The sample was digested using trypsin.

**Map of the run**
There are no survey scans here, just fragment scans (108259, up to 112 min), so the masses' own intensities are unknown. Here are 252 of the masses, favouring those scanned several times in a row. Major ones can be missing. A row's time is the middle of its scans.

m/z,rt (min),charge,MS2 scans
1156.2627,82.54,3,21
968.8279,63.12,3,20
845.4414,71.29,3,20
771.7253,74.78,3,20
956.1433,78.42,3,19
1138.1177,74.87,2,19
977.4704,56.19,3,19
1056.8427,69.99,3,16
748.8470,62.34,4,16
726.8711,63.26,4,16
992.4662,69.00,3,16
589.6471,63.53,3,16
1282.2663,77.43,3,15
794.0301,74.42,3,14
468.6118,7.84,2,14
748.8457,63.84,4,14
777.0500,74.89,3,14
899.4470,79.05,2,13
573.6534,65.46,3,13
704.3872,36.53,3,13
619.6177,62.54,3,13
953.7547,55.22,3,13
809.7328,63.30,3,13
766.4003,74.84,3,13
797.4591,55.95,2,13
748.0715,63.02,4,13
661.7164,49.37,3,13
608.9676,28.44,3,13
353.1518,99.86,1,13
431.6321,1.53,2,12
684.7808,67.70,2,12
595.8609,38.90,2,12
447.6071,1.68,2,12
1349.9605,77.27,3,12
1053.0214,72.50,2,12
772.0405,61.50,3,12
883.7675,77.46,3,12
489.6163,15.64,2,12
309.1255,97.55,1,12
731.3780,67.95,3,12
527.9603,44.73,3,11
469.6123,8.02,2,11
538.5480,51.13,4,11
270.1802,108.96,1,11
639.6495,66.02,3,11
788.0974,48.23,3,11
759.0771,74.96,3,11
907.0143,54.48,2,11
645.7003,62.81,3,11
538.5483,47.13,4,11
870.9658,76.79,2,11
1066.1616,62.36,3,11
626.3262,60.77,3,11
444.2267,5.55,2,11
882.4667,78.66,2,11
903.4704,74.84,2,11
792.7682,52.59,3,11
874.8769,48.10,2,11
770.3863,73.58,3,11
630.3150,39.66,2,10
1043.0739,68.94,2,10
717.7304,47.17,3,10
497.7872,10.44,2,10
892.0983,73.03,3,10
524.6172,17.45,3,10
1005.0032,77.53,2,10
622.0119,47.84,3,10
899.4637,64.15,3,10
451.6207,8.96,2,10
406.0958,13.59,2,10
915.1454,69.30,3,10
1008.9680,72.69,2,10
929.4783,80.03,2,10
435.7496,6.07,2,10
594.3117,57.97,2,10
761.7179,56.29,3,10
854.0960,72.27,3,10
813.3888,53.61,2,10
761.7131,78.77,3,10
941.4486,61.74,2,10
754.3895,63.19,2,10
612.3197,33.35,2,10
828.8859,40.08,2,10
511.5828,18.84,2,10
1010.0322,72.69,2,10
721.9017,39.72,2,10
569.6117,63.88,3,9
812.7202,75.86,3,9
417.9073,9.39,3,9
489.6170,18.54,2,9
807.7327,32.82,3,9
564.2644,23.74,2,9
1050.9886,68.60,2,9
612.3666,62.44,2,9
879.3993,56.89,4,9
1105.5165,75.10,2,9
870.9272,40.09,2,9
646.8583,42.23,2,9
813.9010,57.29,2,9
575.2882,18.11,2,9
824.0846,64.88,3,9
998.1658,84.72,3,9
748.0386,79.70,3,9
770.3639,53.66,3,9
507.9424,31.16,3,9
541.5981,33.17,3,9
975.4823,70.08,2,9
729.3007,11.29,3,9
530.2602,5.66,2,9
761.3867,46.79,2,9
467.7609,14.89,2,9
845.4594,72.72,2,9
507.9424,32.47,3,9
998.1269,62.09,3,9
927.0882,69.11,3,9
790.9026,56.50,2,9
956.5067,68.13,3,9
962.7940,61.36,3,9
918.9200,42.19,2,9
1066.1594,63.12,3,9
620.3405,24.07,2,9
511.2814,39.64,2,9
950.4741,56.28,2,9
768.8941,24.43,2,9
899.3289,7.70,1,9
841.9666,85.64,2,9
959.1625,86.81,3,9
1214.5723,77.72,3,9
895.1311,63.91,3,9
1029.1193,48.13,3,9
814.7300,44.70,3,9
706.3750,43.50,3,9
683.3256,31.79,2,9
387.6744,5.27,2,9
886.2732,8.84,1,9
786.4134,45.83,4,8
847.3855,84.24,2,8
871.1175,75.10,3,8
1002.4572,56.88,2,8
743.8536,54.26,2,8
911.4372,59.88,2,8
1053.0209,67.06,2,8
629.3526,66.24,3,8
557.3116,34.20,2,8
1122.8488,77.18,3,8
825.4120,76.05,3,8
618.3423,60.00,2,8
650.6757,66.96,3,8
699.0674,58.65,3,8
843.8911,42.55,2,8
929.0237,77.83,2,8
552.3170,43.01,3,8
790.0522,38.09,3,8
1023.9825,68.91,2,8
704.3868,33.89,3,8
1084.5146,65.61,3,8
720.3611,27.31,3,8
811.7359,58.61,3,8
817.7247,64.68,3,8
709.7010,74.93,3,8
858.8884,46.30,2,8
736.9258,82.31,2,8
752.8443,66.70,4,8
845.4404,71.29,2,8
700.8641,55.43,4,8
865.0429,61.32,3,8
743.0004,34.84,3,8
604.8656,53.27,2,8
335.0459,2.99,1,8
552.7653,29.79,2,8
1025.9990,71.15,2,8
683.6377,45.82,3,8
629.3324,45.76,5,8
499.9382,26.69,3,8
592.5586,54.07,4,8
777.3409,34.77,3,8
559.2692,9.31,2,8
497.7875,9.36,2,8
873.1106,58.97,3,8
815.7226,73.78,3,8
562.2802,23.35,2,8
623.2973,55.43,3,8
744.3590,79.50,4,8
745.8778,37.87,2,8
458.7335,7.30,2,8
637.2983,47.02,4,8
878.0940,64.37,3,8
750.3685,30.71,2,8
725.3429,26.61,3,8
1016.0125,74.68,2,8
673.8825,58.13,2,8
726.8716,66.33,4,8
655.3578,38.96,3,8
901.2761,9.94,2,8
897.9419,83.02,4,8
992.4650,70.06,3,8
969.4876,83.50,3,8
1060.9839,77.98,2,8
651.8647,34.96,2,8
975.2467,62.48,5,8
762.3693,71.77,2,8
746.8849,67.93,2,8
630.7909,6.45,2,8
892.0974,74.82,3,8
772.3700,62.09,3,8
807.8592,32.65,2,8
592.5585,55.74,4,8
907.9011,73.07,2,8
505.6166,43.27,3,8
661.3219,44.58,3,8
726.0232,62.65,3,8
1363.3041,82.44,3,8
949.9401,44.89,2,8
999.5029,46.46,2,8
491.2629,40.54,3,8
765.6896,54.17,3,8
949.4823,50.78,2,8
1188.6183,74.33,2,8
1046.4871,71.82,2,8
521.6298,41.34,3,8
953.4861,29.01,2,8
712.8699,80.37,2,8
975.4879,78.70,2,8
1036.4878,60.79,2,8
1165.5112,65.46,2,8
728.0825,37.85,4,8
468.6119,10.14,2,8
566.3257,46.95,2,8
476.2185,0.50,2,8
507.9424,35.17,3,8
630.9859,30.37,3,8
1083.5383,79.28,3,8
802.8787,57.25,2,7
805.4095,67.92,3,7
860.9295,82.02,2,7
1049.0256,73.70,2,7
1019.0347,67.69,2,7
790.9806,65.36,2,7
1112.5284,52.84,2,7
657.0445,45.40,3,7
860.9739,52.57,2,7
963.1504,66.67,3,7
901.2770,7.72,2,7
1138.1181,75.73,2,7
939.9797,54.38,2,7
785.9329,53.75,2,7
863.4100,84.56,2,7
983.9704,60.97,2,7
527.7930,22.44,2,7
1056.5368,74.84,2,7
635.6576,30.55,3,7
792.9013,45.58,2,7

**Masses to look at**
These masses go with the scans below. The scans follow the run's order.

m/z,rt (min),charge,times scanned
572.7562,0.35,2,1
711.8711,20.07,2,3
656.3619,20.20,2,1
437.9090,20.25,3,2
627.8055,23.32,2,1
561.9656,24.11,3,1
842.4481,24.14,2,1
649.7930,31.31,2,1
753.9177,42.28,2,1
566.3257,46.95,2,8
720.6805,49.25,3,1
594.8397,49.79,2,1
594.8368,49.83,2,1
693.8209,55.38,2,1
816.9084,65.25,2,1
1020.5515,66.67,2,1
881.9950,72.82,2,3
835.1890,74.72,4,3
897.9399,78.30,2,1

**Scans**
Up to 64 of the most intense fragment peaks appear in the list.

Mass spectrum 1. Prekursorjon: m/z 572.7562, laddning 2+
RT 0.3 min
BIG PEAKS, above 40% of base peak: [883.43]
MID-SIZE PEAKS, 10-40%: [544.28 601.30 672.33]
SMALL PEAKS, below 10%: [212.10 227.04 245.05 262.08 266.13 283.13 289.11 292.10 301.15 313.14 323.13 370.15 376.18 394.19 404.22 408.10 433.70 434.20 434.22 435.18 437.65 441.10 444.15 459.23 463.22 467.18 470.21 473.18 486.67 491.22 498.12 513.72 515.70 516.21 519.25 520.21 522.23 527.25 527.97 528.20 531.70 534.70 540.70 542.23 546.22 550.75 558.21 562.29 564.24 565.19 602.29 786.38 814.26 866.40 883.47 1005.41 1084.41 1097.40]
Peaks accounted for: 262.08 is b2, 301.15 is y7++, 376.18 is y4, 433.70 is y10-NH3++, 473.18 is b4, 513.72 is y11-NH3++, 522.23 is y11++, 527.25 is y6-NH3, 544.28 is y6, 564.24 is parent-NH3++, 601.30 is y7, 672.33 is y8, 786.38 is y9, 866.40 is y10-NH3, 883.43 is y10
Hits:
- TC(+57.02)PNAGPAGGSR, 0.99

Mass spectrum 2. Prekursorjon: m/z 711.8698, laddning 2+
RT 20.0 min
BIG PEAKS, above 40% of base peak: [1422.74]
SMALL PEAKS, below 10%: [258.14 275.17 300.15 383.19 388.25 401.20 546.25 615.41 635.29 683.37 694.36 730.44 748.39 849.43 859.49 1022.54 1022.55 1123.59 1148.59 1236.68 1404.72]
Peaks accounted for: 258.14 is y2-NH3, 275.17 is y2, 300.15 is b3, 383.19 is b4-H2O, 388.25 is y3, 401.20 is b4, 546.25 is b5-H2O, 615.41 is y5, 683.37 is y11++, 730.44 is y6, 859.49 is y7, 1022.55 is y8, 1123.59 is y9, 1148.59 is b10, 1236.68 is y10, 1422.74 is parent
Hits:
- GELTYEDKVIQK, 0.99

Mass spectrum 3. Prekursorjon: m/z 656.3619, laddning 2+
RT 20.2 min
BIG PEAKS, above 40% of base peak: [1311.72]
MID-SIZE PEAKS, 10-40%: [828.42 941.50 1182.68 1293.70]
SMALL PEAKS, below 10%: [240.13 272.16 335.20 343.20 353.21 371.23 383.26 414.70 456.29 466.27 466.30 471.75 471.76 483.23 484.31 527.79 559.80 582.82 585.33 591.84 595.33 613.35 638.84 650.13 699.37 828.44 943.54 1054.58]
Peaks accounted for: 240.13 is b2-H2O, 272.16 is y2, 343.20 is y3, 353.21 is b3-H2O, 371.23 is b3, 414.70 is y7++, 456.29 is y4, 466.30 is b4-H2O, 484.31 is b4, 527.79 is y9++, 585.33 is y5, 591.84 is y10++, 595.33 is b5-H2O, 613.35 is b5, 699.37 is y6, 828.42 is y7, 941.50 is y8, 1054.58 is y9, 1182.68 is y10, 1311.72 is parent
Hits:
- EKLIENEIAPR, 0.99

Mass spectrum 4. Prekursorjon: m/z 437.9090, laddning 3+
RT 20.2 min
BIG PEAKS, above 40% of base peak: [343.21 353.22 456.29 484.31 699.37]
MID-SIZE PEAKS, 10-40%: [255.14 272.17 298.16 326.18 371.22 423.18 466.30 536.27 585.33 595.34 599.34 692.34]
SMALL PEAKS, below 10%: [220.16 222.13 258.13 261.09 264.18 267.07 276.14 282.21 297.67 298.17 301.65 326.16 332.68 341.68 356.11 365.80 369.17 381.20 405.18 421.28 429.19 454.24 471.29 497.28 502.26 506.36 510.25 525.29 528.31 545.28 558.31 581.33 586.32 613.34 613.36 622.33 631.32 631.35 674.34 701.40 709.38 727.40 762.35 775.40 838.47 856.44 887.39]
Same neutral mass as scan 3, at another charge and at about the same time. The peaks in common include scan 3's b3, b4, b5, y2, y3, y4, y5 and y6.
Peaks accounted for: 255.14 is y2-NH3, 272.17 is y2, 298.17 is b5-H2O++, 326.18 is y3-NH3, 341.68 is y6-NH3++, 343.21 is y3, 353.22 is b3-H2O, 371.22 is b3, 456.29 is y4, 466.30 is b4-H2O, 484.31 is b4, 585.33 is y5, 595.34 is b5-H2O, 613.36 is b5, 699.37 is y6, 709.38 is b6-H2O, 727.40 is b6, 856.44 is b7
Hits:
- EKLIENEIAPR, 0.99

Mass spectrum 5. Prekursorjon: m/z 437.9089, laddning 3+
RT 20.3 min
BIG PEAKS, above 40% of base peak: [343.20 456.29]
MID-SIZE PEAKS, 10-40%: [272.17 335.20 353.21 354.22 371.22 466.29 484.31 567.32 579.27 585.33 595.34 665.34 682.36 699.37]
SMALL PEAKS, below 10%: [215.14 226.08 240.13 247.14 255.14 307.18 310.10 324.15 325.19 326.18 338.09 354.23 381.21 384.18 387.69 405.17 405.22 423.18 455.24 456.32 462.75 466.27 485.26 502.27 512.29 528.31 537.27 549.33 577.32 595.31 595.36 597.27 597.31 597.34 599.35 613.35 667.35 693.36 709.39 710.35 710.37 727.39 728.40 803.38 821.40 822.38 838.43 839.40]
The same precursor as scan 4 and at about the same time. Recurring here: scan 4's b4, b5, b6, y2, y3, y4, y5 and y6.
Peaks accounted for: 240.13 is b2-H2O, 255.14 is y2-NH3, 272.17 is y2, 325.19 is y3-H2O, 326.18 is y3-NH3, 343.20 is y3, 353.21 is b3-H2O, 371.22 is b3, 456.29 is y4, 466.29 is b4-H2O, 484.31 is b4, 485.26 is b8++, 567.32 is y5-H2O, 585.33 is y5, 613.35 is b5, 699.37 is y6, 710.37 is b6-NH3, 727.39 is b6, 838.43 is b7-H2O, 839.40 is b7-NH3
Hits:
- EKLIENEIAPR, 0.99

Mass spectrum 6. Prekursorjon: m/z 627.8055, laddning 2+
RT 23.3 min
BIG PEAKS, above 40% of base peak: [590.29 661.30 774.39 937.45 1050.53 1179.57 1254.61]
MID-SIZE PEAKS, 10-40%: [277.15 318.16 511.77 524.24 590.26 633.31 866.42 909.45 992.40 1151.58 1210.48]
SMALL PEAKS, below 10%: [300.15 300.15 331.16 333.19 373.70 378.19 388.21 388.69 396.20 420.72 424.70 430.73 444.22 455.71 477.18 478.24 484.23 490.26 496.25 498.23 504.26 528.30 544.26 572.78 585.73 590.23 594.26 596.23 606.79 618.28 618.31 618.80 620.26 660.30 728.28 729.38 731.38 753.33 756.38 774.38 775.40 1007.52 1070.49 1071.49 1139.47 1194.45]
Peaks accounted for: 277.15 is internal IY, 300.15 is y3-H2O, 318.16 is y3, 331.16 is b6++, 388.21 is internal HHI, 477.18 is internal SDHH, 496.25 is a5, 524.24 is b5, 590.29 is b10++, 618.80 is parent-H2O++, 633.31 is a6, 661.30 is b6, 731.38 is y6, 756.38 is b7-H2O, 774.39 is b7, 909.45 is a8, 937.45 is b8, 1050.53 is b9, 1070.49 is y9, 1071.49 is y9 isotope, 1151.58 is a10, 1179.57 is b10, 1254.61 is parent
Hits:
- ALSDHHIYLEG, 0.99

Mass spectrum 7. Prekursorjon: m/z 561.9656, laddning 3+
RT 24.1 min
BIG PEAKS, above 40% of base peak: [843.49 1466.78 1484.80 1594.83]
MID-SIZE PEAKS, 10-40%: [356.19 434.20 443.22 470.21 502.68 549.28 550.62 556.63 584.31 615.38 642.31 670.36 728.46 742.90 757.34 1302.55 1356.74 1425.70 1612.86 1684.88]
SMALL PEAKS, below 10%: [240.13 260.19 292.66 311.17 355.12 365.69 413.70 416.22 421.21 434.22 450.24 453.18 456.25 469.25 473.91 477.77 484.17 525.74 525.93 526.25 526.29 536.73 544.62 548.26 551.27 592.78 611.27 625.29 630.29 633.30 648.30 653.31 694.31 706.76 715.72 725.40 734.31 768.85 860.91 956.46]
Peaks accounted for: 260.19 is y2, 292.66 is b5++, 356.19 is internal LNQ, 421.21 is b7++, 456.25 is b4, 470.21 is b8-NH3++, 477.77 is y8-NH3++, 526.25 is b9-H2O++, 584.31 is b5, 615.38 is y5, 670.36 is y11-NH3++, 728.46 is y6, 742.90 is y12++, 843.49 is y7, 1356.74 is y11, 1466.78 is y12-H2O, 1484.80 is y12, 1594.83 is y13-H2O, 1612.86 is y13
Hits:
- AQQKQEQDLNQLLK, 0.99

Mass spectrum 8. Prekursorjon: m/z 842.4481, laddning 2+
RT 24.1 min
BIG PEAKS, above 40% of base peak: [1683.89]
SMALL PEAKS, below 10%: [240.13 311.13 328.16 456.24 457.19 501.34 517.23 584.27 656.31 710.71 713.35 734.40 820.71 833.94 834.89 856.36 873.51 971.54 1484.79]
Peaks accounted for: 311.13 is b3-NH3, 328.16 is b3, 501.34 is y4, 656.31 is b11++, 713.35 is b6, 734.40 is y12-NH3++, 833.94 is parent-NH3++, 971.54 is y8, 1484.79 is y12, 1683.89 is parent
Hits:
- AQQKQEQDLNQLLK, 0.90

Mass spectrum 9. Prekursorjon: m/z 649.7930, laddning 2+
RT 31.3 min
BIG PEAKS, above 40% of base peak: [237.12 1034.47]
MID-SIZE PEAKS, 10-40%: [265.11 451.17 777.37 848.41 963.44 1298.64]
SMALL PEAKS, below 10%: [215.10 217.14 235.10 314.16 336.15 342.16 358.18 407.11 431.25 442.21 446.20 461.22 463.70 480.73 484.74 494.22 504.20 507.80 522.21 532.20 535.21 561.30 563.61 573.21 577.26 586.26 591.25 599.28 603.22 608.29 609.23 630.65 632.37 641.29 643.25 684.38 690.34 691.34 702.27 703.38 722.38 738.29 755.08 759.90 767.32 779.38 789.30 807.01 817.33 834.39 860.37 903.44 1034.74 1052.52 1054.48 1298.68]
Peaks accounted for: 237.12 is a2, 265.11 is b2, 451.17 is b4, 504.20 is b5-H2O, 522.21 is b5, 561.30 is y4, 599.28 is y10++, 641.29 is parent-NH3++, 690.34 is y5, 738.29 is b7, 777.37 is y6, 848.41 is y7, 963.44 is y8, 1034.47 is y9
Hits:
- TYADASEWEVK, 0.99

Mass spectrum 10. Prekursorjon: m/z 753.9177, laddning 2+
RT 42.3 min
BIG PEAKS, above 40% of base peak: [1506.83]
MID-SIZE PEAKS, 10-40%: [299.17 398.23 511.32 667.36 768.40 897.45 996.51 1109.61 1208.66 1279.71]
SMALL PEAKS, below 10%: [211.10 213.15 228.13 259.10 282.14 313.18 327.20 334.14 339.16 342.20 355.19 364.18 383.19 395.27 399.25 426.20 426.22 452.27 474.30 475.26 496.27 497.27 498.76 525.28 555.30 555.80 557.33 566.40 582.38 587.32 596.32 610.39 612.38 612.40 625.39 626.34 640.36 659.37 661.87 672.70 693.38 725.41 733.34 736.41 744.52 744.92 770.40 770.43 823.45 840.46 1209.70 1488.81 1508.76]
Peaks accounted for: 228.13 is b2, 282.14 is b3-NH3, 299.17 is b3, 342.20 is internal IVE, 398.23 is b4, 426.22 is y3, 498.76 is y9++, 511.32 is b5, 525.28 is y4, 555.30 is y10++, 596.32 is y5, 610.39 is b6, 640.36 is y12++, 667.36 is y6, 744.92 is parent-H2O++, 768.40 is y7, 823.45 is b8-NH3, 897.45 is y8, 996.51 is y9, 1109.61 is y10, 1208.66 is y11, 1279.71 is y12, 1506.83 is parent
Hits:
- NLAVIVETAAVNHR, 0.99

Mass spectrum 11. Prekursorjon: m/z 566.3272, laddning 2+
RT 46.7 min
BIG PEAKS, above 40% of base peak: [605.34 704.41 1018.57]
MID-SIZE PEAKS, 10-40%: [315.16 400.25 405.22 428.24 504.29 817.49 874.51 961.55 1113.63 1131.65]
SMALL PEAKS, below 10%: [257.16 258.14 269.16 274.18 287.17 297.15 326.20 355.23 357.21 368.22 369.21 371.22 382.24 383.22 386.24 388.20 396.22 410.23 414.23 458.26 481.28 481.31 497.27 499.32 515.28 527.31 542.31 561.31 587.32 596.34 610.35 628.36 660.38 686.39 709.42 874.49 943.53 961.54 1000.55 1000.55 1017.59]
Peaks accounted for: 257.16 is y2-NH3, 258.14 is b3, 274.18 is y2, 287.17 is a4, 297.15 is b4-H2O, 315.16 is b4, 357.21 is internal SGLV, 371.22 is internal GLVT, 388.20 is y3-NH3, 400.25 is y7-H2O++, 405.22 is y3, 410.23 is b5-H2O, 428.24 is b5, 481.28 is y9++, 499.32 is a6, 504.29 is y4, 527.31 is b6, 587.32 is y5-H2O, 605.34 is y5, 610.35 is b7-H2O, 628.36 is b7, 686.39 is y6-H2O, 704.41 is y6, 709.42 is b8-H2O, 817.49 is y7, 874.51 is y8, 943.53 is y9-H2O, 961.55 is y9, 1000.55 is y10-H2O, 1018.57 is y10, 1131.65 is parent
Hits:
- IGSGLVTVMVR, 0.99

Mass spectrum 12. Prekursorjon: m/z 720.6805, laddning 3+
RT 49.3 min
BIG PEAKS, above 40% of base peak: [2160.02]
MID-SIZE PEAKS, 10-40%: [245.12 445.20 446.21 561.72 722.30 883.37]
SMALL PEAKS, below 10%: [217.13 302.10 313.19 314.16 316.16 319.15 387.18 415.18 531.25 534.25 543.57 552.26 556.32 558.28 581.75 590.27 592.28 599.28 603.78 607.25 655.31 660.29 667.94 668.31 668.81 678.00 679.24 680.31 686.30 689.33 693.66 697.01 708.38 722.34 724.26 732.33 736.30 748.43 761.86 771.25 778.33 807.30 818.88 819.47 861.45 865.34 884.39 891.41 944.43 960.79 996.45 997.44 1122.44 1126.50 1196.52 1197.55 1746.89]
Peaks accounted for: nothing assigned
Hits: no peptide assigned

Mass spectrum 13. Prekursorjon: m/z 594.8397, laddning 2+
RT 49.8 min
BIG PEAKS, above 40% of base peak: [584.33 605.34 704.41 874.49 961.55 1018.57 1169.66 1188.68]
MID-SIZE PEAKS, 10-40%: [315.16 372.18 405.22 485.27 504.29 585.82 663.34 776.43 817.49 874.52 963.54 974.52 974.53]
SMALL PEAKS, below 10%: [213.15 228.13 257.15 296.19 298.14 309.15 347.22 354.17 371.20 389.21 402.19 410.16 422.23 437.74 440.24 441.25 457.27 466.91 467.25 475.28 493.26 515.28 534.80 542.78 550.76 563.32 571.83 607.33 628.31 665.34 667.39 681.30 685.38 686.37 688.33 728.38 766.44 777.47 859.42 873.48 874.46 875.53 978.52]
Compared with scan 11, the neutral mass is about 57.03 Da heavier. Shared peaks include that scan's y3, y4, y5, y6, y7, y8, y9 and y10. Moved by the same mass: scan 11's b3 to 315.16, b4 to 372.18, b5 to 485.27, b6 to 584.33, b7 to 685.38.
Peaks accounted for: 228.13 is b2, 315.16 is b3, 354.17 is b4-H2O, 372.18 is b4, 405.22 is y3, 457.27 is a5, 467.25 is b5-H2O, 485.27 is b5, 504.29 is y4, 584.33 is b6, 605.34 is y5, 667.39 is b7-H2O, 685.38 is b7, 704.41 is y6, 766.44 is b8-H2O, 817.49 is y7, 874.52 is y8, 961.55 is y9, 1018.57 is y10
Hits:
- (+57.02)-IGSGLVTVMVR, 0.85

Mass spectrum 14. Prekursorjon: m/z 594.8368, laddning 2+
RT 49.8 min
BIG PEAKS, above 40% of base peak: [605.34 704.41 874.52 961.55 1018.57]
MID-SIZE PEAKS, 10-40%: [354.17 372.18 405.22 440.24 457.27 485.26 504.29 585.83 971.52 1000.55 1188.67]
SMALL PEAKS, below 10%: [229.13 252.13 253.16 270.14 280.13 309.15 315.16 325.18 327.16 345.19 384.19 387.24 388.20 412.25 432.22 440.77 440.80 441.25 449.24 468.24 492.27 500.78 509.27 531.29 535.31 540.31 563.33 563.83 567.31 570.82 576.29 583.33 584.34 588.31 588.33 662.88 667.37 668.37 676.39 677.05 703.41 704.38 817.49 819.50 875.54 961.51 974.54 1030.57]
Same precursor as scan 13 and at about the same time. Recurring here: scan 13's y3, y4, y5, y6, y7, y8, y9 and y10.
Peaks accounted for: 315.16 is b3, 354.17 is b4-H2O, 372.18 is b4, 388.20 is y3-NH3, 405.22 is y3, 457.27 is a5, 485.26 is b5, 500.78 is y10-H2O++, 504.29 is y4, 584.34 is b6, 585.83 is parent-H2O++, 588.31 is y5-NH3, 605.34 is y5, 667.37 is b7-H2O, 704.41 is y6, 817.49 is y7, 874.52 is y8, 961.55 is y9, 1000.55 is y10-H2O, 1018.57 is y10, 1188.67 is parent
Hits:
- (+57.02)-IGSGLVTVMVR, 0.85

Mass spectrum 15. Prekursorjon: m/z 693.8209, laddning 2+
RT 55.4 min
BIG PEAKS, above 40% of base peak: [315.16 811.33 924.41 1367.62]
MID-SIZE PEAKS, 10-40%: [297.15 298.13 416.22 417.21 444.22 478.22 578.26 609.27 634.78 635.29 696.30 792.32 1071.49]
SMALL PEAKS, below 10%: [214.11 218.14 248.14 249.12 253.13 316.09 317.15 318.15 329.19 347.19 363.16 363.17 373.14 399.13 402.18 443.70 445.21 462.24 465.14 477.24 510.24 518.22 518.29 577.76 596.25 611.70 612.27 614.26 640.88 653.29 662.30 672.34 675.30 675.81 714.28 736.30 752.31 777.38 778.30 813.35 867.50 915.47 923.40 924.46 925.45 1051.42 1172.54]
Peaks accounted for: 249.12 is internal TF, 297.15 is b3-H2O, 329.19 is y3-H2O, 347.19 is y3, 444.22 is b4-H2O, 445.21 is b4-NH3, 462.24 is b4, 477.24 is internal TFID, 577.76 is y10-H2O++, 578.26 is y10-NH3++, 609.27 is y5, 634.78 is y11-H2O++, 635.29 is y11-NH3++, 672.34 is b6-H2O, 696.30 is y6, 777.38 is b7, 811.33 is y7, 924.41 is y8, 1071.49 is y9, 1172.54 is y10
Hits:
- VNTFIDSMMEAK at M+1, 0.99

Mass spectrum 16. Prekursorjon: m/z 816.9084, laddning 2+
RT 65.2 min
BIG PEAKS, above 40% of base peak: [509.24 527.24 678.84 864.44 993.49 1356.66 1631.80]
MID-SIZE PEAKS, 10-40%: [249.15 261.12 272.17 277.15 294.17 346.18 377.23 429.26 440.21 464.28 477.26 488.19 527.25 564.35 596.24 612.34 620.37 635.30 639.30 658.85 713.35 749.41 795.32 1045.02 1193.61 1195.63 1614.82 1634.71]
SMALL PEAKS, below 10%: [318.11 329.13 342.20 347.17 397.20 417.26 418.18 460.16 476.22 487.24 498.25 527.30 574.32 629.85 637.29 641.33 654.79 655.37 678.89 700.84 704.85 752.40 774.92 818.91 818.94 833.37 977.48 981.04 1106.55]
Peaks accounted for: 277.15 is b2, 509.24 is b4-H2O, 527.25 is b4, 620.37 is y6, 678.84 is y12++, 749.41 is y7, 864.44 is y8, 993.49 is y9, 1193.61 is y11, 1356.66 is y12
Hits:
- YLYSIEDEGVAVFK, 0.99

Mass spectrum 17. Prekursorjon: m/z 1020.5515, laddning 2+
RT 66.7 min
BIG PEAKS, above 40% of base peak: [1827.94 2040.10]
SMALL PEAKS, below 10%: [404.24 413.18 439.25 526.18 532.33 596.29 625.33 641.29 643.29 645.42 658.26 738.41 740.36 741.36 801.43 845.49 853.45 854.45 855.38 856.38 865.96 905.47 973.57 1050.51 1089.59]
Peaks accounted for: 404.24 is y4, 439.25 is b4, 625.33 is b5, 641.29 is internal PEWLD, 738.41 is b6, 740.36 is internal PEWLDV, 801.43 is y14++, 853.45 is b7, 865.96 is y15++, 905.47 is y16-H2O++, 973.57 is y9, 1827.94 is y16, 2040.10 is parent
Hits:
- IVPEWLDVDAEKLQGTVK, 0.90

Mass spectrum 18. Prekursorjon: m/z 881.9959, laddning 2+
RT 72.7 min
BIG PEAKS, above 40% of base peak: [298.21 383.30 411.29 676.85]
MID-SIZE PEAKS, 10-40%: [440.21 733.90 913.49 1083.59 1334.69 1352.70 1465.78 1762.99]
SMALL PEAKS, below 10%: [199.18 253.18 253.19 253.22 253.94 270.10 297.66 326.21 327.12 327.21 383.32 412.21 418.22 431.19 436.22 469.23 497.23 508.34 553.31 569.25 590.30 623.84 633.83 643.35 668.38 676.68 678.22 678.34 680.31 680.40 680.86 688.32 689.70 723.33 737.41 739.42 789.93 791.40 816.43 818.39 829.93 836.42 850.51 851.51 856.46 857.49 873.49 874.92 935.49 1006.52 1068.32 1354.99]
Peaks accounted for: 298.21 is b3, 327.12 is internal PGDG, 383.30 is a4, 411.29 is b4, 418.22 is y4, 440.21 is internal PGDGI, 497.23 is internal PGDGIG, 508.34 is b5, 676.85 is y14++, 680.40 is b7, 737.41 is b8, 789.93 is y16++, 850.51 is b9, 856.46 is y8, 873.49 is parent-NH3++, 913.49 is y9, 1083.59 is y11, 1334.69 is y14-H2O, 1352.70 is y14, 1465.78 is y15, 1762.99 is parent
Hits:
- IALIPGDGIGPEIVAEAK, 0.90

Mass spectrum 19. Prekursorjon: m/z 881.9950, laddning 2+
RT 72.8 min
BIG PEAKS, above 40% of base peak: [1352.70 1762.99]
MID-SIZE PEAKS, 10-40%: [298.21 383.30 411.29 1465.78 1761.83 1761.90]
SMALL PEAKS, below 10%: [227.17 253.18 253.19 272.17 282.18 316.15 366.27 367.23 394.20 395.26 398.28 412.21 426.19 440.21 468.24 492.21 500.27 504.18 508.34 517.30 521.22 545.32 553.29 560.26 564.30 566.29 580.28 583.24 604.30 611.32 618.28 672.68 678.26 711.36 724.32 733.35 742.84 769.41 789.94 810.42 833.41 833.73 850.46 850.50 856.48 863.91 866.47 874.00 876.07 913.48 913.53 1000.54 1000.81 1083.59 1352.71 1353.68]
Same precursor as scan 18 and at about the same time. Shared peaks include scan 18's b5, b9, y8, y9, y11, y14, y15 and y16++.
Peaks accounted for: 298.21 is b3, 383.30 is a4, 411.29 is b4, 440.21 is internal PGDGI, 500.27 is y5-NH3, 508.34 is b5, 517.30 is y5, 789.94 is y16++, 850.50 is b9, 856.48 is y8, 913.48 is y9, 1083.59 is y11, 1352.71 is y14, 1465.78 is y15, 1762.99 is parent
Hits:
- IALIPGDGIGPEIVAEAK, 0.90

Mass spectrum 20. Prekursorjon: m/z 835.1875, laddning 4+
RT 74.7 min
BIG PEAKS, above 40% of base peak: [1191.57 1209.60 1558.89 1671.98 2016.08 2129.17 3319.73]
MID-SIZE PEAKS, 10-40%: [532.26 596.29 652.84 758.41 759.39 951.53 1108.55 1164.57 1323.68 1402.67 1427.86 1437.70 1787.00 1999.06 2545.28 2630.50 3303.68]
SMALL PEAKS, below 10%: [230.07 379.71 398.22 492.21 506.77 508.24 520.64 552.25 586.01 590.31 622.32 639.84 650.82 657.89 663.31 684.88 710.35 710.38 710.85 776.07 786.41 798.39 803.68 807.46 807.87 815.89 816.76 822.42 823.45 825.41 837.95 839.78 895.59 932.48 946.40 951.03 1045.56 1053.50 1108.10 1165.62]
Peaks accounted for: nothing assigned
Hits: unassigned

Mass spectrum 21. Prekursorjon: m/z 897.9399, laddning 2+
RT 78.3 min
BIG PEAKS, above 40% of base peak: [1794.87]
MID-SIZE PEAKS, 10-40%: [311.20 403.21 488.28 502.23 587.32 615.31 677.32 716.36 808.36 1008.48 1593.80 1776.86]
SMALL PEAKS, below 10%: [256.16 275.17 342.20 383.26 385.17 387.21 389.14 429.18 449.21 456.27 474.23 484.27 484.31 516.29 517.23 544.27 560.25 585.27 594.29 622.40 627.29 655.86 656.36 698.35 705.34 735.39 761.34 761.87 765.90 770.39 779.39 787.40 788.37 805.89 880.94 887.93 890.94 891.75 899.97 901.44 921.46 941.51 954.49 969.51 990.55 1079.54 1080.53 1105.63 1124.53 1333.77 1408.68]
Peaks accounted for: 256.16 is b3, 275.17 is y2, 387.21 is b4, 502.23 is b5, 587.32 is a6, 615.31 is b6, 677.32 is y5, 698.35 is b7-H2O, 716.36 is b7, 761.87 is y13-NH3++, 787.40 is b8, 805.89 is y14++, 808.36 is y6, 921.46 is y7, 969.51 is b10-H2O, 1008.48 is y8, 1079.54 is y9, 1408.68 is y12, 1794.87 is parent
Hits:
- LAAMDLTASIMC(+57.02)LEQK, 0.99

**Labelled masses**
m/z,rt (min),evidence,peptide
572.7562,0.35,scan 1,TC(+57.02)PNAGPAGGSR
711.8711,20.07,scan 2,GELTYEDKVIQK
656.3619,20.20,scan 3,EKLIENEIAPR
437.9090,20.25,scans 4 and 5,EKLIENEIAPR
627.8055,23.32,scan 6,ALSDHHIYLEG
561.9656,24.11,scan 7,AQQKQEQDLNQLLK
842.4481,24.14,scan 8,AQQKQEQDLNQLLK
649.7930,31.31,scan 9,TYADASEWEVK
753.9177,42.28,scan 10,NLAVIVETAAVNHR
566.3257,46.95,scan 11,IGSGLVTVMVR
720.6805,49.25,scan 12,no label
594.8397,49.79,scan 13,(+57.02)-IGSGLVTVMVR
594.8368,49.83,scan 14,(+57.02)-IGSGLVTVMVR
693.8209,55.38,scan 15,VNTFIDSMMEAK at M+1
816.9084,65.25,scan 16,YLYSIEDEGVAVFK
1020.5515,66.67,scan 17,IVPEWLDVDAEKLQGTVK
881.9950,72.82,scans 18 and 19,IALIPGDGIGPEIVAEAK
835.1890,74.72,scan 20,no label
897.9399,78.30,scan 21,LAAMDLTASIMC(+57.02)LEQK